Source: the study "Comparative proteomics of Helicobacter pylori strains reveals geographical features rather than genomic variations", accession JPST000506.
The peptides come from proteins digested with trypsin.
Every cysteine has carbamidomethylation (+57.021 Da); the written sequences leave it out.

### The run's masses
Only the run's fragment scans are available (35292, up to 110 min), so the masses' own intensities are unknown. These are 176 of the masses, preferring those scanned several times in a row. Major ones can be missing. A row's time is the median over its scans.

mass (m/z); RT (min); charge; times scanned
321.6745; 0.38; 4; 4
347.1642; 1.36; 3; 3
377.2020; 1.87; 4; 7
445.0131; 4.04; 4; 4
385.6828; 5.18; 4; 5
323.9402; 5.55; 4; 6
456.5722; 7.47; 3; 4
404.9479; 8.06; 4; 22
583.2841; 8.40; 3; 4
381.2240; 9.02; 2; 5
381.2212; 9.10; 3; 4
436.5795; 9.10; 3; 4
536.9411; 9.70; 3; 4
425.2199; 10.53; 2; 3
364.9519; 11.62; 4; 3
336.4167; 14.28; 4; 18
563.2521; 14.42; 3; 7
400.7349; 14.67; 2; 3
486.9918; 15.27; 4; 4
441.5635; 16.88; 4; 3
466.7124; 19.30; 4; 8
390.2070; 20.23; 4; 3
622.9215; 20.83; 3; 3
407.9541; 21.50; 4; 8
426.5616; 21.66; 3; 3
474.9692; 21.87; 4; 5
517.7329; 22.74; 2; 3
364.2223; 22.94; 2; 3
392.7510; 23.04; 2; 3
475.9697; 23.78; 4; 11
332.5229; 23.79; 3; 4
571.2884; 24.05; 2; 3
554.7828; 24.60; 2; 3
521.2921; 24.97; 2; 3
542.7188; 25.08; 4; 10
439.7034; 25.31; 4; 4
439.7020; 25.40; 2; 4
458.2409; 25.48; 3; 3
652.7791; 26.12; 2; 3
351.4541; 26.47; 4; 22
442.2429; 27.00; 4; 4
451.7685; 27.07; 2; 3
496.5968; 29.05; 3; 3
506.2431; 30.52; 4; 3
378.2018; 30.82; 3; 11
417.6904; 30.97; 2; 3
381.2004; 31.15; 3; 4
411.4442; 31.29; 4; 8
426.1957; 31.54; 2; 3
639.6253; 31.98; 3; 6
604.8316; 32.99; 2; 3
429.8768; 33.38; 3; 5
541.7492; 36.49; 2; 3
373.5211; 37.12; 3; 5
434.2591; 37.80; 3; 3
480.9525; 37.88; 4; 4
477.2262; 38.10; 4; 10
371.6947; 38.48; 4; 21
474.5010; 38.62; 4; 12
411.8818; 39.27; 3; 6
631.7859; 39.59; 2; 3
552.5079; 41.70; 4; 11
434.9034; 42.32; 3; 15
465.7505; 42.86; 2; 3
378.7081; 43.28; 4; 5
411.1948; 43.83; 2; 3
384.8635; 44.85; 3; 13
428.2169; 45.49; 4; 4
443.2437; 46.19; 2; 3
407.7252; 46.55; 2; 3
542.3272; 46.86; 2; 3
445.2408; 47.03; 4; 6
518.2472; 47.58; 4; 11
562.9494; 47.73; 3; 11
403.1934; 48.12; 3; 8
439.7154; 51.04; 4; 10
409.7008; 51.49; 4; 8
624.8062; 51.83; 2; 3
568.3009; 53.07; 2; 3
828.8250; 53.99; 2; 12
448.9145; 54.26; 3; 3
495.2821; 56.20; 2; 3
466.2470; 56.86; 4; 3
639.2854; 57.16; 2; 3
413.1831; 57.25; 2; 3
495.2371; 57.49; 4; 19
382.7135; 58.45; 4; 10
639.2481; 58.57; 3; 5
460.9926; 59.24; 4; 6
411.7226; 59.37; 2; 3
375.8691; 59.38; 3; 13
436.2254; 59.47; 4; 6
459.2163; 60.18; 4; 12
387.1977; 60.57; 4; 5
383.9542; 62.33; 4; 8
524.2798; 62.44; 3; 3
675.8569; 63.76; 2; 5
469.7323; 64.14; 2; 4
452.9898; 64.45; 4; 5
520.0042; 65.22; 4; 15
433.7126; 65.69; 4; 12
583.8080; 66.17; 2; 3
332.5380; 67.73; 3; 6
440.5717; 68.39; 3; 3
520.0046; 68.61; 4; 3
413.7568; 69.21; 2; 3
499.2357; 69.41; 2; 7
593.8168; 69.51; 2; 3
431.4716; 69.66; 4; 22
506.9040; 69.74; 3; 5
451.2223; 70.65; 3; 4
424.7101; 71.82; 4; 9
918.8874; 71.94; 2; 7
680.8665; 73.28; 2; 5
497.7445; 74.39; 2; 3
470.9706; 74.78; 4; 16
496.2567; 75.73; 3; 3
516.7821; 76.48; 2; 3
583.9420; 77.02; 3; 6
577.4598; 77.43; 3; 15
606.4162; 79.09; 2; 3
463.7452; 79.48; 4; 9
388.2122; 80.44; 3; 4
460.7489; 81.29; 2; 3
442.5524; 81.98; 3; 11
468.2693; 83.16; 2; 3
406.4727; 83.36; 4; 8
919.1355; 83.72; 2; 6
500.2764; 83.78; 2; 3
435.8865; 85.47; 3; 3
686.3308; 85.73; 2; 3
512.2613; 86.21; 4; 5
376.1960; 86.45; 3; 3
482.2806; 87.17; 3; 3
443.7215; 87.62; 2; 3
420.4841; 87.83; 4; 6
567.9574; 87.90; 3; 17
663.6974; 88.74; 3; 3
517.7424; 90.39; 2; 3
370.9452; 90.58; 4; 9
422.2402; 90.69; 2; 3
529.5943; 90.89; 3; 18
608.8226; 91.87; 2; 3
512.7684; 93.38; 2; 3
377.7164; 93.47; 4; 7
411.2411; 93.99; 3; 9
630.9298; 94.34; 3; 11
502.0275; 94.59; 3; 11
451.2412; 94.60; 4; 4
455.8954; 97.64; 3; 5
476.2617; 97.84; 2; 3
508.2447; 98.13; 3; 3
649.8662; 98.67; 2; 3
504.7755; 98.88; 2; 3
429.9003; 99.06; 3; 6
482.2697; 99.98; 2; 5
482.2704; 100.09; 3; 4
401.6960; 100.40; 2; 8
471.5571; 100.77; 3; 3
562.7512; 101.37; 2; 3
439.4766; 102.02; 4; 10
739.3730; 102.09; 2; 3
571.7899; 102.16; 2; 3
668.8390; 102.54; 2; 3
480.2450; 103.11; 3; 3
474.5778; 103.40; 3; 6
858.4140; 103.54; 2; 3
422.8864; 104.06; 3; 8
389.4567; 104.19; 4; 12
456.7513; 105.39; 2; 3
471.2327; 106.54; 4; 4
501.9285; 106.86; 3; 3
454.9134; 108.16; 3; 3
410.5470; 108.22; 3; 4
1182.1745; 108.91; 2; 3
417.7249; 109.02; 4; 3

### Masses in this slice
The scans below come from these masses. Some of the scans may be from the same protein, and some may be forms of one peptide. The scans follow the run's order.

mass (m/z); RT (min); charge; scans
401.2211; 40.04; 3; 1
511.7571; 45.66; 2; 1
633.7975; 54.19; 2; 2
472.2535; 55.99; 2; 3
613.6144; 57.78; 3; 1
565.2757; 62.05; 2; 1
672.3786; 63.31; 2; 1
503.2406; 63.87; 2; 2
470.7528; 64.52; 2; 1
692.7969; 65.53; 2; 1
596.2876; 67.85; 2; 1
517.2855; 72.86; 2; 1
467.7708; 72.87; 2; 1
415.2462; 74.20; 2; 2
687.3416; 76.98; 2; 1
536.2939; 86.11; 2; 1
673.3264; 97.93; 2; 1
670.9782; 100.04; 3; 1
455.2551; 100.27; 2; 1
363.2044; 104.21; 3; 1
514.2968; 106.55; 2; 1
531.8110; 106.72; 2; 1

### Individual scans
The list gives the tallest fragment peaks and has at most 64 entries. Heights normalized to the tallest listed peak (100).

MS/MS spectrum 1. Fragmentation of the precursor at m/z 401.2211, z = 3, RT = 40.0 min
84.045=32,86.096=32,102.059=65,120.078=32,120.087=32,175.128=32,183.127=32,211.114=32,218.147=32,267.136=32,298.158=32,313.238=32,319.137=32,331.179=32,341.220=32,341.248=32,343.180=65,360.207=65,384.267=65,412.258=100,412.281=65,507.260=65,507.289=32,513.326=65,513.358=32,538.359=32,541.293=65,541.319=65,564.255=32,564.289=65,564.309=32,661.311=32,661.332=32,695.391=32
Peak annotations: 360.207 is y3 +NAR, 507.260 is y4 +F, 564.289 is y5 +G, 661.332 is y6 +P, 331.179 is y6²⁺, 341.220 is b3 +RAI, 412.258 is b4 +A, 541.319 is b5 +E, 695.391 is b7 +PG, 343.180 is y3-NH3, 211.114 is b2-NH3, 313.238 is a3, 384.267 is a4, 319.137 is internal GFN, 84.045 is imm. E-H2O, 86.096 is imm. L/I, 120.078 is imm. F
Proposed sequence: RAIAEPGFNAR [almost certain, 99%]
From: Outer membrane protein (C2842_04470, A0AAC8N0J6)

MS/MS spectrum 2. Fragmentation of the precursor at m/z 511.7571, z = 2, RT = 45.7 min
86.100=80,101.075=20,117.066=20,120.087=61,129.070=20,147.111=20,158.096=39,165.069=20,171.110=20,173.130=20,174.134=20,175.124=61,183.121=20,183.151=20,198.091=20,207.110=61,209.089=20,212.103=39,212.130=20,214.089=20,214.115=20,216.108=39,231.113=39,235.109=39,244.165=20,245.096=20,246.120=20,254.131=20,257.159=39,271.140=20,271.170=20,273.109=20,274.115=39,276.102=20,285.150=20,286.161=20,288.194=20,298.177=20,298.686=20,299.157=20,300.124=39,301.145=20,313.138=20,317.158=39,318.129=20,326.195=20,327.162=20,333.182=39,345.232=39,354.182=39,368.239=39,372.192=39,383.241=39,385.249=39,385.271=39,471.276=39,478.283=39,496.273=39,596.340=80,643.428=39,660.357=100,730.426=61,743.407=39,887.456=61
Peak annotations: 175.124 is y1 +R, 288.194 is y2 +L, 385.249 is y3 +P, 257.159 is y4²⁺ +Q, 660.357 is y5 +M(ox), 129.070 is b2 +AG, 158.096 is y1-NH3, 271.170 is y2-NH3, 368.239 is y3-NH3, 496.273 is y4-NH3, 198.091 is b3-H2O, 101.075 is a2
Proposed sequence: AGSFM(ox)QPLR [almost certain, 99%]
From: Glutamate--tRNA ligase (gltX, A0AAE7TSF7)

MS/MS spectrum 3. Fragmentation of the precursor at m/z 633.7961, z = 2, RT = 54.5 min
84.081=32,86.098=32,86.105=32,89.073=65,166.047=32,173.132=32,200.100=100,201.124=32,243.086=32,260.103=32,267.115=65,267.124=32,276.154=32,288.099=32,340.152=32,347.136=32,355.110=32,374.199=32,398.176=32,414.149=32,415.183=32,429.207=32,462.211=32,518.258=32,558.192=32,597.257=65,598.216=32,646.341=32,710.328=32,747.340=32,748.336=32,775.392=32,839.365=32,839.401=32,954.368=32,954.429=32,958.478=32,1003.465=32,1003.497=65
Peak annotations: 276.154 is y2 +EK, 597.257 is y5 +SM(ox)S, 710.328 is y6 +L, 839.365 is y7 +E, 954.429 is y8 +D, 200.100 is b2 +AQ, 646.341 is y6-CH4SO, 1003.497 is y9-CH4SO, 84.081 is imm. K-NH3, 86.098 is imm. L/I
Proposed sequence: AQLDELSM(ox)SEK [almost certain, 99%]
From: Flagellar motor switch protein FliG (fliG, O25119)

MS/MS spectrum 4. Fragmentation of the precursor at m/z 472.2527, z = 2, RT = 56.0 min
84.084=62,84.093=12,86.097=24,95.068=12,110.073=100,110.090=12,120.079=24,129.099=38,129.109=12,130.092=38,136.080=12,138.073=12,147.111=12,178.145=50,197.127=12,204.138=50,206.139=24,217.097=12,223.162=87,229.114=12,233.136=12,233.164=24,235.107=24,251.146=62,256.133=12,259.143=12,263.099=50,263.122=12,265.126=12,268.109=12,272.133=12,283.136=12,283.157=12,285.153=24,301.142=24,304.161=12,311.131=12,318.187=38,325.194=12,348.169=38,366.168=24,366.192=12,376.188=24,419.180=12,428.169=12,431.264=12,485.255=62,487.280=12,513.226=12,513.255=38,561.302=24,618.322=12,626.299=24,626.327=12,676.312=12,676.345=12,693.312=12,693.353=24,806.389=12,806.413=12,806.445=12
Peak annotations: 147.111 is y1 +K, 204.138 is y2 +G, 318.187 is y3 +N, 431.264 is y4 +I, 693.353 is y6 +DF, 806.445 is y7 +I, 251.146 is b2 +HI, 366.168 is b3 +D, 513.255 is b4 +F, 626.327 is b5 +I, 129.099 is y1-H2O, 301.142 is y3-NH3, 561.302 is y5-NH3, 676.345 is y6-NH3, 233.136 is b2-H2O, 348.169 is b3-H2O, 223.162 is a2, 485.255 is a4, 235.107 is internal DF-CO, 263.099 is internal DF, 285.153 is internal ING, 376.188 is internal IDF, 84.084 is imm. K-NH3, 86.097 is imm. L/I, 110.073 is imm. H, 120.079 is imm. F
Proposed sequence: HIDFINGK [almost certain, 99%]
From: Chemotaxis protein CheV1 (cheV1, O24864)

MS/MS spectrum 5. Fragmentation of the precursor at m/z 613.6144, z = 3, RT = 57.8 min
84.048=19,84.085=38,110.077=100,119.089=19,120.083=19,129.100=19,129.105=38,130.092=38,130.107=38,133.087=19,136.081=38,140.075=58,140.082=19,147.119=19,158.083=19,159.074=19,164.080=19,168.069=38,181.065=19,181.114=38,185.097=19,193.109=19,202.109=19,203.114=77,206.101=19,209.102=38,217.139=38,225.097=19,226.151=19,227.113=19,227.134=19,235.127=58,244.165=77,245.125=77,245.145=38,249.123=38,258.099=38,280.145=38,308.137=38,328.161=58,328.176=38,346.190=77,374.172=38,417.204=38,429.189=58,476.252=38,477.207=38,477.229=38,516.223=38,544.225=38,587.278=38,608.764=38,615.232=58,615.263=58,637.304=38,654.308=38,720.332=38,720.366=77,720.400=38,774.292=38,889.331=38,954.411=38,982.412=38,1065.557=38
Peak annotations: 147.119 is y1 +K, 244.165 is y2 +P, 476.252 is y4 +TM, 720.366 is y6 +PF, 1065.557 is y9 +AHH, 637.304 is y11²⁺ +HA, 774.292 is b7, 982.412 is b9 +AH, 608.764 is b11²⁺ +HP, 129.100 is y1-H2O, 226.151 is y2-H2O, 227.134 is y2-NH3, 954.411 is a9, 120.083 is imm. F
Proposed sequence: TEN(deam)GYHAAHHPFTMPK [highly likely, 85%] / TENGYHAAHHPFTMPK with an M+1 precursor [less likely, 5%]
From: Aspartate--tRNA(Asp/Asn) ligase (aspS, Q9ZLL9)

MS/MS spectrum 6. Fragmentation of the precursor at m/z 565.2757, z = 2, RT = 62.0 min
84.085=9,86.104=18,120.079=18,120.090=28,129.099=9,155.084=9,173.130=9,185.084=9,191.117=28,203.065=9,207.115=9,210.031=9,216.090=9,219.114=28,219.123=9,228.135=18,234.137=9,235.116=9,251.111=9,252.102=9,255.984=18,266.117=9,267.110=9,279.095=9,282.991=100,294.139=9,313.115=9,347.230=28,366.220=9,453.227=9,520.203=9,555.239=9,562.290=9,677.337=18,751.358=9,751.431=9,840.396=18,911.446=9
Peak annotations: 234.137 is y2 +SK, 347.230 is y3 +I, 677.337 is y6 +DSQ, 840.396 is y7 +Y, 911.446 is y8 +A, 219.114 is b2 +FA, 453.227 is b4 +AY, 129.099 is y1-H2O, 191.117 is a2, 120.079 is imm. F
Proposed sequence: FAAYDSQISK [almost certain, 99%]
From: Flagellar hook-associated protein 2 (fliD, P96786)

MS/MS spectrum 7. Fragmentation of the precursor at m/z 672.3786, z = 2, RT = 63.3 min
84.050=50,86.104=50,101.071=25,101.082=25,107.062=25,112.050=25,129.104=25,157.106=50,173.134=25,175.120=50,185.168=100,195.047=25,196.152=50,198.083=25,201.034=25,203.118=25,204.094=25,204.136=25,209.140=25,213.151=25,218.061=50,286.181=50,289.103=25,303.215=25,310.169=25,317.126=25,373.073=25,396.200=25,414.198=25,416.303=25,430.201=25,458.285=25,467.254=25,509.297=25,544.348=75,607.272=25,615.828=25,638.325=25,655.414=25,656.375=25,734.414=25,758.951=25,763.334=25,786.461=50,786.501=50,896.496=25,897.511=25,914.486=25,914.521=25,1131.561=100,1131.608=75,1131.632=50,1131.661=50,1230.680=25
Peak annotations: 175.120 is y1 +R, 303.215 is y2 +K, 416.303 is y3 +I, 544.348 is y4 +Q, 786.501 is y6 +IE, 914.521 is y7 +Q, 1131.608 is y9 +GC, 1230.680 is y10 +V, 615.828 is y10²⁺, 430.201 is b4, 157.106 is y1-H2O, 286.181 is y2-NH3, 655.414 is y5-H2O, 656.375 is y5-NH3, 896.496 is y7-H2O, 897.511 is y7-NH3, 185.168 is a2, 317.126 is internal VGC, 101.071 is imm. Q
Proposed sequence: LVGCQIEQIKR [almost certain, 99%]
From: Uncharacterized protein (HPKE_11170, A0A7G1HNH2)

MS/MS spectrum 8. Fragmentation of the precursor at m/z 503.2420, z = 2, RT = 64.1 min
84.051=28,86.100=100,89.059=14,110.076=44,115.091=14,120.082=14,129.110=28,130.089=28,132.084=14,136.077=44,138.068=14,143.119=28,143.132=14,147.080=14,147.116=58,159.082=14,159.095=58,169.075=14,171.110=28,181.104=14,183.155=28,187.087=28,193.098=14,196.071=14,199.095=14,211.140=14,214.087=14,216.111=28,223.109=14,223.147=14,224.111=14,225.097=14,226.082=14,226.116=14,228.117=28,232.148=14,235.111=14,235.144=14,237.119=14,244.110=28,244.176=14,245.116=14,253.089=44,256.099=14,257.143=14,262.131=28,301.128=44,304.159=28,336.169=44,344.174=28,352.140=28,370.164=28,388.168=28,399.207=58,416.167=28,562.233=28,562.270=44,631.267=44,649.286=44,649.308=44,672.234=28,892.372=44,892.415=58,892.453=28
Peak annotations: 147.116 is y1 +K, 262.131 is y2 +D, 399.207 is y3 +H, 562.270 is y4 +Y, 649.286 is y5 +S, 892.415 is y7 +GW, 171.110 is b2 +LG, 130.089 is y1-NH3, 245.116 is y2-NH3, 631.267 is y5-H2O, 86.100 is a1, 143.119 is a2, 388.168 is internal SYH, 416.167 is internal YHD, 136.077 is imm. Y, 159.095 is imm. W
Proposed sequence: LGWSYHDK [almost certain, 99%]
From: Glutamate--tRNA ligase (gltX, A0AAE7TSF7)

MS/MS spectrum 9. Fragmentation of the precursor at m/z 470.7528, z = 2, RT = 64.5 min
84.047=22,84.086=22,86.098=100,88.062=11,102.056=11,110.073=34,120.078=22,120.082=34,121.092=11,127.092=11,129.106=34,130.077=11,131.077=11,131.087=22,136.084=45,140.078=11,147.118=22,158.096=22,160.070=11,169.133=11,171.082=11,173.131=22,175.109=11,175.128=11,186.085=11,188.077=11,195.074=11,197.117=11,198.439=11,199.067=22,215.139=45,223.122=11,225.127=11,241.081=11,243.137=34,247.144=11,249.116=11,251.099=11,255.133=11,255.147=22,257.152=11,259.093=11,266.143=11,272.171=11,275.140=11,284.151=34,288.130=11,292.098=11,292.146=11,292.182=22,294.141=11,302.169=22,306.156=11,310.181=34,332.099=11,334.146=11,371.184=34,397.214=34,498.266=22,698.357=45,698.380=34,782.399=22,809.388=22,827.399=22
Peak annotations: 147.118 is y1 +K, 310.181 is y2 +Y, 397.214 is y3 +S, 498.266 is y4 +T, 698.380 is y6 +SL, 243.137 is b2 +LE, 129.106 is y1-H2O, 225.127 is b2-H2O, 215.139 is a2, 302.169 is a3, 84.047 is imm. E-H2O, 86.098 is imm. L/I, 102.056 is imm. E
Proposed sequence: LESLTSYK [almost certain, 99%]
From: Flagellar motor switch protein FliG (fliG, O25119)

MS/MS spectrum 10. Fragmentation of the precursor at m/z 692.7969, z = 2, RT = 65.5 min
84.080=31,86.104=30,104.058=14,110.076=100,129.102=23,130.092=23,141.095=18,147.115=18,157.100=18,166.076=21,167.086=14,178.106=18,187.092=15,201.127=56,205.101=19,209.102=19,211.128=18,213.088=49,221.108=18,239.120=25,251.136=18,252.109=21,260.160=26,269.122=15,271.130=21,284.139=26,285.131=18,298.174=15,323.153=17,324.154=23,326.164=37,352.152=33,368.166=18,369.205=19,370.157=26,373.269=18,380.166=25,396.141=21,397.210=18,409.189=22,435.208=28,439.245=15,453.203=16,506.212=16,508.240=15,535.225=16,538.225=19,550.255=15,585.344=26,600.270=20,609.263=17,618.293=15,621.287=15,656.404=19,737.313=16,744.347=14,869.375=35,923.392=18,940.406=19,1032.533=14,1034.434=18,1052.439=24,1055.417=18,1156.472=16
Peak annotations: 147.115 is y1 +K, 550.255 is y4 +DCK, 869.375 is y7 +GMM, 940.406 is y8 +A, 1055.417 is y9 +D, 1156.472 is y10 +T, 129.102 is y1-H2O, 923.392 is y8-NH3, 201.127 is a2, 84.080 is imm. K-NH3
Proposed sequence: DLTDAGMMDCKK [highly likely, 90%]
From: Elongation factor Ts (tsf, Q9ZJ71)

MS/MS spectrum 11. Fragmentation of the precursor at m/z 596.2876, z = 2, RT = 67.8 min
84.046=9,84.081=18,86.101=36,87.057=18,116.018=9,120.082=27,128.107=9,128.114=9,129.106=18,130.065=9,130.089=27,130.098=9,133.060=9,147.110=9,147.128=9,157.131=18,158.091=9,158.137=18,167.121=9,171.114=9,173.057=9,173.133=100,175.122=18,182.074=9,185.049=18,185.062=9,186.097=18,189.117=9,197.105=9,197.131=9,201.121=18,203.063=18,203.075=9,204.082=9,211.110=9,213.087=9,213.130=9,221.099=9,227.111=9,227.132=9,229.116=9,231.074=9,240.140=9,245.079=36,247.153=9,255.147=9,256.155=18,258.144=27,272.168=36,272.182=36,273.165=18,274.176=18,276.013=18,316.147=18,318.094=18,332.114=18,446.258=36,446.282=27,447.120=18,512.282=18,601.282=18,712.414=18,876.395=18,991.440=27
Peak annotations: 147.110 is y1 +K, 446.258 is y4 +GLE, 273.165 is y5²⁺ +V, 991.440 is y9, 201.121 is b2 +SL, 316.147 is b3 +D, 258.144 is y2-H2O, 318.094 is internal DSD, 84.046 is imm. E-H2O, 84.081 is imm. K-NH3
Proposed sequence: SLDSDEVGLEK [highly likely, 95%]
From: a variant or close relative of Copper-transporting ATPase (EC547_05125, A0AB37UYQ6)

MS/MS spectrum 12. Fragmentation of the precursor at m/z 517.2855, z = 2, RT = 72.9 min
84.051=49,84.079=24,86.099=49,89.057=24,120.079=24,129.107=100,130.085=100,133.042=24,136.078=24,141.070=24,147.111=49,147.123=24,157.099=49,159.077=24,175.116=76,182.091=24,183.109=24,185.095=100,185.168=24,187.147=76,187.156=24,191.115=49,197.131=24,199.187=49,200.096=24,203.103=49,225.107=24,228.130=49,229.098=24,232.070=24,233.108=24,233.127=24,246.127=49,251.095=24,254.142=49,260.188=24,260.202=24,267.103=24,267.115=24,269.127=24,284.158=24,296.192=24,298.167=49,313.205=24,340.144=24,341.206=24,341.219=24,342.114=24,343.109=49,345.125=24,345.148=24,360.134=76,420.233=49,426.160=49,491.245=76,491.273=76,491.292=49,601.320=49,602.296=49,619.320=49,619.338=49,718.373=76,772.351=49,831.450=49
Peak annotations: 147.111 is y1 +K, 260.202 is y2 +L, 420.233 is y3 +C, 491.273 is y4 +A, 246.127 is y4²⁺, 619.320 is y5 +Q, 718.373 is y6 +V, 831.450 is y7 +L, 203.103 is b2 +TT, 130.085 is y1-NH3, 602.296 is y5-NH3, 185.095 is b2-H2O, 298.167 is b3-H2O, 341.219 is internal LVQ, 360.134 is internal QAC, 84.079 is imm. K-NH3, 133.042 is imm. C(cam)
Proposed sequence: TTLVQACLK [almost certain, 99%]
From: tRNA threonylcarbamoyladenosine biosynthesis protein TsaE (BB413_07535, A0A2A6XF61)

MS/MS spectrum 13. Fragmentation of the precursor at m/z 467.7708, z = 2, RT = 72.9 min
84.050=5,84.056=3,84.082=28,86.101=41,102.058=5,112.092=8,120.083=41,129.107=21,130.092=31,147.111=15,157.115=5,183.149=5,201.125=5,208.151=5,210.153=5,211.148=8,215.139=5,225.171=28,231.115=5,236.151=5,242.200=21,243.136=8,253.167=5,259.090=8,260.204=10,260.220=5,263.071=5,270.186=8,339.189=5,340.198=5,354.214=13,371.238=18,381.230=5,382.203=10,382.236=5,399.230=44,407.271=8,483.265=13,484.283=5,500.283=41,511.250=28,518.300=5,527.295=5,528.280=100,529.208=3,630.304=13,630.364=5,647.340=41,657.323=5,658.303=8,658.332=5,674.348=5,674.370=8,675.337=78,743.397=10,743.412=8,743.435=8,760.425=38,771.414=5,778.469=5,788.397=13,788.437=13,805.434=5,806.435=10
Peak annotations: 147.111 is y1 +K, 260.204 is y2 +L, 407.271 is y3 +F, 270.186 is b2 +RI, 399.230 is b3 +E, 528.280 is b4 +E, 675.337 is b5 +F, 788.437 is b6 +L, 518.300 is y4-H2O, 647.340 is y5-H2O, 760.425 is y6-H2O, 253.167 is b2-NH3, 381.230 is b3-H2O, 382.203 is b3-NH3, 511.250 is b4-NH3, 657.323 is b5-H2O, 658.332 is b5-NH3, 771.414 is b6-NH3, 242.200 is a2, 371.238 is a3, 500.283 is a4, 215.139 is internal IE-CO, 243.136 is internal IE, 259.090 is internal EE, 84.082 is imm. K-NH3, 120.083 is imm. F
Proposed sequence: RIEEFLK [highly likely, 95%]
From: Glutamate--tRNA ligase (gltX, A0AAE7TSF7)

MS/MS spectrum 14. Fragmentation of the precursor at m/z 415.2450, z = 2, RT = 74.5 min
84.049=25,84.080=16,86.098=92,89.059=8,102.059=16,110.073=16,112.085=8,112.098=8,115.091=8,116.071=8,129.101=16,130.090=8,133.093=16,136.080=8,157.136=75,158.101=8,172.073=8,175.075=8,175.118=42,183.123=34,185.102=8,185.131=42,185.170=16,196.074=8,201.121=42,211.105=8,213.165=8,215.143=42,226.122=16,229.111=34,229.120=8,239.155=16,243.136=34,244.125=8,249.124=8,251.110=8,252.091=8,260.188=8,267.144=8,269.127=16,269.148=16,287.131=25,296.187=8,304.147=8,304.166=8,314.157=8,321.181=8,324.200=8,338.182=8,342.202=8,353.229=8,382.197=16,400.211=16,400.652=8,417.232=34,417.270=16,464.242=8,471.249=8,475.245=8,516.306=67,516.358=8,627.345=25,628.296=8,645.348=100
Peak annotations: 175.118 is y1 +R, 304.166 is y2 +E, 417.232 is y3 +L, 516.306 is y4 +V, 645.348 is y5 +E, 185.131 is b2 +AL, 314.157 is b3 +E, 287.131 is y2-NH3, 400.211 is y3-NH3, 627.345 is y5-H2O, 157.136 is a2, 201.121 is internal EV-CO, 211.105 is internal EV-H2O, 229.120 is internal EV, 243.136 is internal LE, 342.202 is internal LEV, 86.098 is imm. L/I, 112.085 is imm. R-NH3
Proposed sequence: ALEVLER [almost certain, 99%]
From: Ribosomal RNA small subunit methyltransferase I (rsmI, P56204)

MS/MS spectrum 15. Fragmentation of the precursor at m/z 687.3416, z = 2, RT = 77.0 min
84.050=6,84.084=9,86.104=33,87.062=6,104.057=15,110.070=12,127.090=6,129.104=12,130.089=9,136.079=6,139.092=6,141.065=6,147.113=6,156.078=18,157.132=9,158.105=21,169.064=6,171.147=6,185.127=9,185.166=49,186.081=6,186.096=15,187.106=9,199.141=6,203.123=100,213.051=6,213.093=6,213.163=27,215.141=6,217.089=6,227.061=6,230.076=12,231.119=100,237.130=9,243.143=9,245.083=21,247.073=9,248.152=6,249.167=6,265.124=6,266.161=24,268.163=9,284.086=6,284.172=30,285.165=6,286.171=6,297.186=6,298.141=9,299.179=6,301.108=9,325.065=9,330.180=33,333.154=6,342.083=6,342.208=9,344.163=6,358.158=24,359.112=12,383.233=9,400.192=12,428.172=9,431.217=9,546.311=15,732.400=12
Peak annotations: 147.113 is y1 +K, 284.172 is y2 +H, 383.233 is y3 +V, 546.311 is y4 +Y, 732.400 is y6 +SV, 185.127 is b2 +IA, 299.179 is b3 +N, 129.104 is y1-H2O, 130.089 is y1-NH3, 266.161 is y2-H2O, 157.132 is a2, 84.084 is imm. K-NH3, 110.070 is imm. H, 136.079 is imm. Y
Proposed sequence: IANDEVSVYVHK [highly likely, 90%]
From: Flagellar motor switch protein FliM (AA973_02020, A0A1A9HC06)

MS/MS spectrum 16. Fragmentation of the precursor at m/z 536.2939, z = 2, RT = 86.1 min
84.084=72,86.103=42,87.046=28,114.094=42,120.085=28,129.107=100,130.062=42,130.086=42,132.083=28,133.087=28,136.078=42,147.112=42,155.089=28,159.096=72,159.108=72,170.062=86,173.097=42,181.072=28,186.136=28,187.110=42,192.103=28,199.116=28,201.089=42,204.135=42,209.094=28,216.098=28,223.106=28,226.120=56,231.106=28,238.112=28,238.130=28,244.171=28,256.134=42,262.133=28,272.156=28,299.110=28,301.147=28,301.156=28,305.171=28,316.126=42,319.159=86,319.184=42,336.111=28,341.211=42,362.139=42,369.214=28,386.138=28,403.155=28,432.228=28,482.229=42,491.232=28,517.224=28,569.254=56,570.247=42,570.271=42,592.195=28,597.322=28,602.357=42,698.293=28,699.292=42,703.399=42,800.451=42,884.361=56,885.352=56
Peak annotations: 147.112 is y1 +K, 204.135 is y2 +G, 319.159 is y3 +D, 432.228 is y4 +L, 602.357 is y6 +GL, 703.399 is y7 +T, 800.451 is y8 +P, 201.089 is b2 +EA, 130.086 is y1-NH3, 187.110 is y2-NH3, 301.147 is y3-H2O, 173.097 is a2, 272.156 is internal TGL, 369.214 is internal PTGL, 597.322 is internal PTGLLD
Proposed sequence: EAAPTGLLDGK [almost certain, 99%]
From: tRNA pseudouridine synthase D (truD, A0ABD7CD55)

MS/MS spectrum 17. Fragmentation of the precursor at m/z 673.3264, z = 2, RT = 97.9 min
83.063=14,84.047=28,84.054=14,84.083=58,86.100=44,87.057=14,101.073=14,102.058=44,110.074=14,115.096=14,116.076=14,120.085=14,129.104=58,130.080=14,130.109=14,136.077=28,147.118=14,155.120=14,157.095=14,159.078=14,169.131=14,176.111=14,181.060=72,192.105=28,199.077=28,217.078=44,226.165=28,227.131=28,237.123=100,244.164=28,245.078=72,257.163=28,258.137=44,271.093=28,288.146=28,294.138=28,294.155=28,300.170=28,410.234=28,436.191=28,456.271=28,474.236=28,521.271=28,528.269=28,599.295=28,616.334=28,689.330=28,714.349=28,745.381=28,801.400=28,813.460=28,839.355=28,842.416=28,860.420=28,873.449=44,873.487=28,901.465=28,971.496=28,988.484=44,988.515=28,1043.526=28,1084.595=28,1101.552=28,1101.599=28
Peak annotations: 873.487 is y7, 988.515 is y8 +D, 1101.599 is y9 +L, 245.078 is b2 +DE, 129.104 is y1-H2O, 257.163 is y2-H2O, 971.496 is y8-NH3, 84.047 is imm. E-H2O, 84.083 is imm. K-NH3, 86.100 is imm. L/I, 101.073 is imm. Q, 102.058 is imm. E, 130.109 is y1-H2O iso1
Proposed sequence: DELDALREEQK [almost certain, 99%]
From: Glutamate--tRNA ligase (gltX, A0AAE7TSF7)

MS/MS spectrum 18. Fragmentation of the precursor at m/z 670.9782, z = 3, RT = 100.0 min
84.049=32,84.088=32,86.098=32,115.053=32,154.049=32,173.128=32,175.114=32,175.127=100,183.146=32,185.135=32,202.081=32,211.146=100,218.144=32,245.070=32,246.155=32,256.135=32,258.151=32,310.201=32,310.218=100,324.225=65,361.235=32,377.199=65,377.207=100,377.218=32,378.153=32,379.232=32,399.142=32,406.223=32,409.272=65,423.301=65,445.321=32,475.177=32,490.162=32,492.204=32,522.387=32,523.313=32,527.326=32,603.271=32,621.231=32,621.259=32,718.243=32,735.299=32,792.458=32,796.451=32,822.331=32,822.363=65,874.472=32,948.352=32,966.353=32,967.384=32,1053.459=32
Peak annotations: 175.114 is y1 +R, 246.155 is y2 +A, 377.199 is y3 +M, 492.204 is y4 +D, 621.259 is y5 +E, 735.299 is y6 +N, 822.331 is y7 +S, 966.353 is y9 +GS, 1053.459 is y10 +S, 211.146 is b2 +IP, 324.225 is b3 +I, 423.301 is b4 +V, 603.271 is y5-H2O, 948.352 is y9-H2O, 475.177 is y9-NH3²⁺, 792.458 is b8-H2O, 183.146 is a2, 409.272 is internal PIVV, 490.162 is internal NEDM, 523.313 is internal PIVVN, 86.098 is imm. L/I
Proposed sequence: IPIVVNSSM(ox)SGSSNEDMAR with an M+1 precursor [highly likely, 85%] / IPIVVN(deam)SSM(ox)SGSSNEDMAR [less likely, 15%]
From: Chemotaxis protein CheV1 (cheV1, O24864)

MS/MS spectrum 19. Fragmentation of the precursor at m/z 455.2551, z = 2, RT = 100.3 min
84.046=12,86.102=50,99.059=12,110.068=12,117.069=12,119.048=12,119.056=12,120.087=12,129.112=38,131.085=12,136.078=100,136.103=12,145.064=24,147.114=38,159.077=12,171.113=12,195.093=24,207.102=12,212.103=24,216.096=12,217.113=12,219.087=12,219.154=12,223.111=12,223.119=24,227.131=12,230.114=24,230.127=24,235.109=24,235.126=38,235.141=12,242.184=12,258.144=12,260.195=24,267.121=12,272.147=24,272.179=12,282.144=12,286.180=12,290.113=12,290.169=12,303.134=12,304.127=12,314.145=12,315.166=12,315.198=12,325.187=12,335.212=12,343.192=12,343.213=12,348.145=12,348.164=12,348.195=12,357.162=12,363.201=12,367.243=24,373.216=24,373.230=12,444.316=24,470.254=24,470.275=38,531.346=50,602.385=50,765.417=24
Peak annotations: 147.114 is y1 +K, 260.195 is y2 +L, 444.316 is y4 +AL, 531.346 is y5 +S, 602.385 is y6 +A, 242.184 is y2-H2O, 290.113 is b3-H2O, 117.069 is a2, 212.103 is internal ASA-H2O, 230.114 is internal ASA, 343.192 is internal ASAL, 136.078 is imm. Y
Proposed sequence: GSYASALLK [almost certain, 99%]
From: tRNA pseudouridine synthase D (truD, A0ABD7CD55)

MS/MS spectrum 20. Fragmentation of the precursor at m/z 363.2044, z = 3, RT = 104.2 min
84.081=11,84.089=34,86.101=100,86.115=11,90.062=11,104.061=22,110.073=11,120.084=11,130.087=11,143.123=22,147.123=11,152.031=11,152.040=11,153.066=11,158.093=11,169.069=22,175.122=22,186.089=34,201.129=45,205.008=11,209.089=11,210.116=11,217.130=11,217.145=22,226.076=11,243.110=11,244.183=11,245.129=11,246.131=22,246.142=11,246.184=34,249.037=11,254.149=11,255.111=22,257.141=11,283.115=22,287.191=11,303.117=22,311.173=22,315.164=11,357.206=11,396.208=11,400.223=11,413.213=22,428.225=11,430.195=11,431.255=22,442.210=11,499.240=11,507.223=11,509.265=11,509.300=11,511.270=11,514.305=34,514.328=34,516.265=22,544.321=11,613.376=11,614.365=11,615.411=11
Peak annotations: 246.184 is y2 +VK, 431.255 is y4 +GQ, 130.087 is y1-NH3, 143.123 is a2, 357.206 is prec-H2O³⁺, 84.081 is imm. K-NH3
Proposed sequence: GIMGNAIGQVK [about even, 60%]
From: DUF2130 domain-containing protein (HG562_05560, A0AAE7TRG5), if the peptide is right

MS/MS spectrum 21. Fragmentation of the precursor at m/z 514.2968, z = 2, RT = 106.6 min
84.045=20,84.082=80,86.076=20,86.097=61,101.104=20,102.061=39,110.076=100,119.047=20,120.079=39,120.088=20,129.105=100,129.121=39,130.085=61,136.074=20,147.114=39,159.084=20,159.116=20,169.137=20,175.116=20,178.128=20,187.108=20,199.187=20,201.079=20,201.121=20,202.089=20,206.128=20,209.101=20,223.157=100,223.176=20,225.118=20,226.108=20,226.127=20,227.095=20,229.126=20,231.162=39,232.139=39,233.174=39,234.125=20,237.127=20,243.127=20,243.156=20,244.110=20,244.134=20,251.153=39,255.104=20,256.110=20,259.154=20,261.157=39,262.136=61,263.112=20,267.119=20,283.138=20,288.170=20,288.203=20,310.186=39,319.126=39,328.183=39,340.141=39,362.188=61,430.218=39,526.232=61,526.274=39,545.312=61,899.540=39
Peak annotations: 147.114 is y1 +K, 310.186 is y2 +Y, 526.232 is y4 +DT, 129.105 is y1-H2O, 130.085 is y1-NH3, 259.154 is b2-NH3, 243.156 is b4-NH3²⁺, 101.104 is a1, 84.082 is imm. K-NH3, 86.097 is imm. L/I, 120.079 is imm. F, 136.074 is imm. Y
Proposed sequence: KFILDTYK [highly likely, 90%]
From: Lipoprotein (C2842_08120, A0AAC8N3Q8)

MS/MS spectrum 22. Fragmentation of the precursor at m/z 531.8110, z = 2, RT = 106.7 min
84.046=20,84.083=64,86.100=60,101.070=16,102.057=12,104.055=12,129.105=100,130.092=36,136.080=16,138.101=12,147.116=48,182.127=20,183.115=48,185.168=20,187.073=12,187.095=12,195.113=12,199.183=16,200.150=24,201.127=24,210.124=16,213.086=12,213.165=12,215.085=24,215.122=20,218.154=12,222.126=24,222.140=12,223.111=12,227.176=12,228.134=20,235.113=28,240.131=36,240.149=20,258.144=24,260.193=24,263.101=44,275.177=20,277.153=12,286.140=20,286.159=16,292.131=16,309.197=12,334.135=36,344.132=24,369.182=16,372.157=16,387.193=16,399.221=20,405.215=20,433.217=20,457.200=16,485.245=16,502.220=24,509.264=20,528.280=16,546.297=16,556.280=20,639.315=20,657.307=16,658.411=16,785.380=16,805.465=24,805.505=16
Peak annotations: 147.116 is y1 +K, 260.193 is y2 +L, 658.411 is y6, 805.465 is y7 +F, 258.144 is b2 +EK, 405.215 is b3 +F, 129.105 is y1-H2O, 240.131 is b2-H2O, 387.193 is b3-H2O, 502.220 is b4-H2O, 102.057 is a1, 84.046 is imm. E-H2O, 84.083 is imm. K-NH3
Proposed sequence: EKFDAVILK [almost certain, 99%]
From: Protein translocase subunit SecA (secA, O25475)

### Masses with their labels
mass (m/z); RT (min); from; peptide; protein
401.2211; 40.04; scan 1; RAIAEPGFNAR; Outer membrane protein (A0AAC8N0J6)
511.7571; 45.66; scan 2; AGSFM(ox)QPLR; gltX
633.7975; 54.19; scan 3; AQLDELSM(ox)SEK; fliG
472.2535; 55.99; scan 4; HIDFINGK; cheV1
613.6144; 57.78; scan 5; TEN(deam)GYHAAHHPFTMPK; aspS
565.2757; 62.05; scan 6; FAAYDSQISK; fliD
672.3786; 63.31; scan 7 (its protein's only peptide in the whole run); LVGCQIEQIKR; Uncharacterized protein (A0A7G1HNH2) (rests on one peptide)
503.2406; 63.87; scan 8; LGWSYHDK; gltX
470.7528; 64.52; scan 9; LESLTSYK; fliG
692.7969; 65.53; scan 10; DLTDAGMMDCKK; tsf
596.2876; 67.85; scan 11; SLDSDEVGLEK; a variant or close relative of Copper-transporting ATPase (A0AB37UYQ6)
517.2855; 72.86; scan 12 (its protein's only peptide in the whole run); TTLVQACLK; tRNA threonylcarbamoyladenosine biosynthesis protein TsaE (A0A2A6XF61) (rests on one peptide)
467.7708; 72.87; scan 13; RIEEFLK; gltX
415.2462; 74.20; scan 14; ALEVLER; rsmI
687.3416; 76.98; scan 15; IANDEVSVYVHK; Flagellar motor switch protein FliM (A0A1A9HC06)
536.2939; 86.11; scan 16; EAAPTGLLDGK; truD
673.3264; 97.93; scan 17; DELDALREEQK; gltX
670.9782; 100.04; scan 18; IPIVVNSSM(ox)SGSSNEDMAR with an M+1 precursor; cheV1
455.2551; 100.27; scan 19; GSYASALLK; truD
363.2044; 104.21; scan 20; GIMGNAIGQVK (uncertain); DUF2130 domain-containing protein (A0AAE7TRG5), if the peptide is right
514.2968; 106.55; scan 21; KFILDTYK; Lipoprotein (A0AAC8N3Q8)
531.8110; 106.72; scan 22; EKFDAVILK; secA

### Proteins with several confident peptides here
- Scans 2, 8, 13 and 17: 4 peptides of Glutamate--tRNA ligase (gltX, A0AAE7TSF7). These scans cover residues 104-114, 268-275, 421-429 and 456-462 of its 463 residues.
- Scans 3 and 9: 2 peptides of Flagellar motor switch protein FliG (fliG, O25119). These scans cover residues 11-21 and 195-202 of its 343 residues.
- Scans 4 and 18: 2 peptides of Chemotaxis protein CheV1 (cheV1, O24864). These scans cover residues 223-230 and 276-294 of its 321 residues.
- Scans 16 and 19: 2 peptides of tRNA pseudouridine synthase D (truD, A0ABD7CD55). These scans cover residues 289-299 and 360-368 of its 381 residues.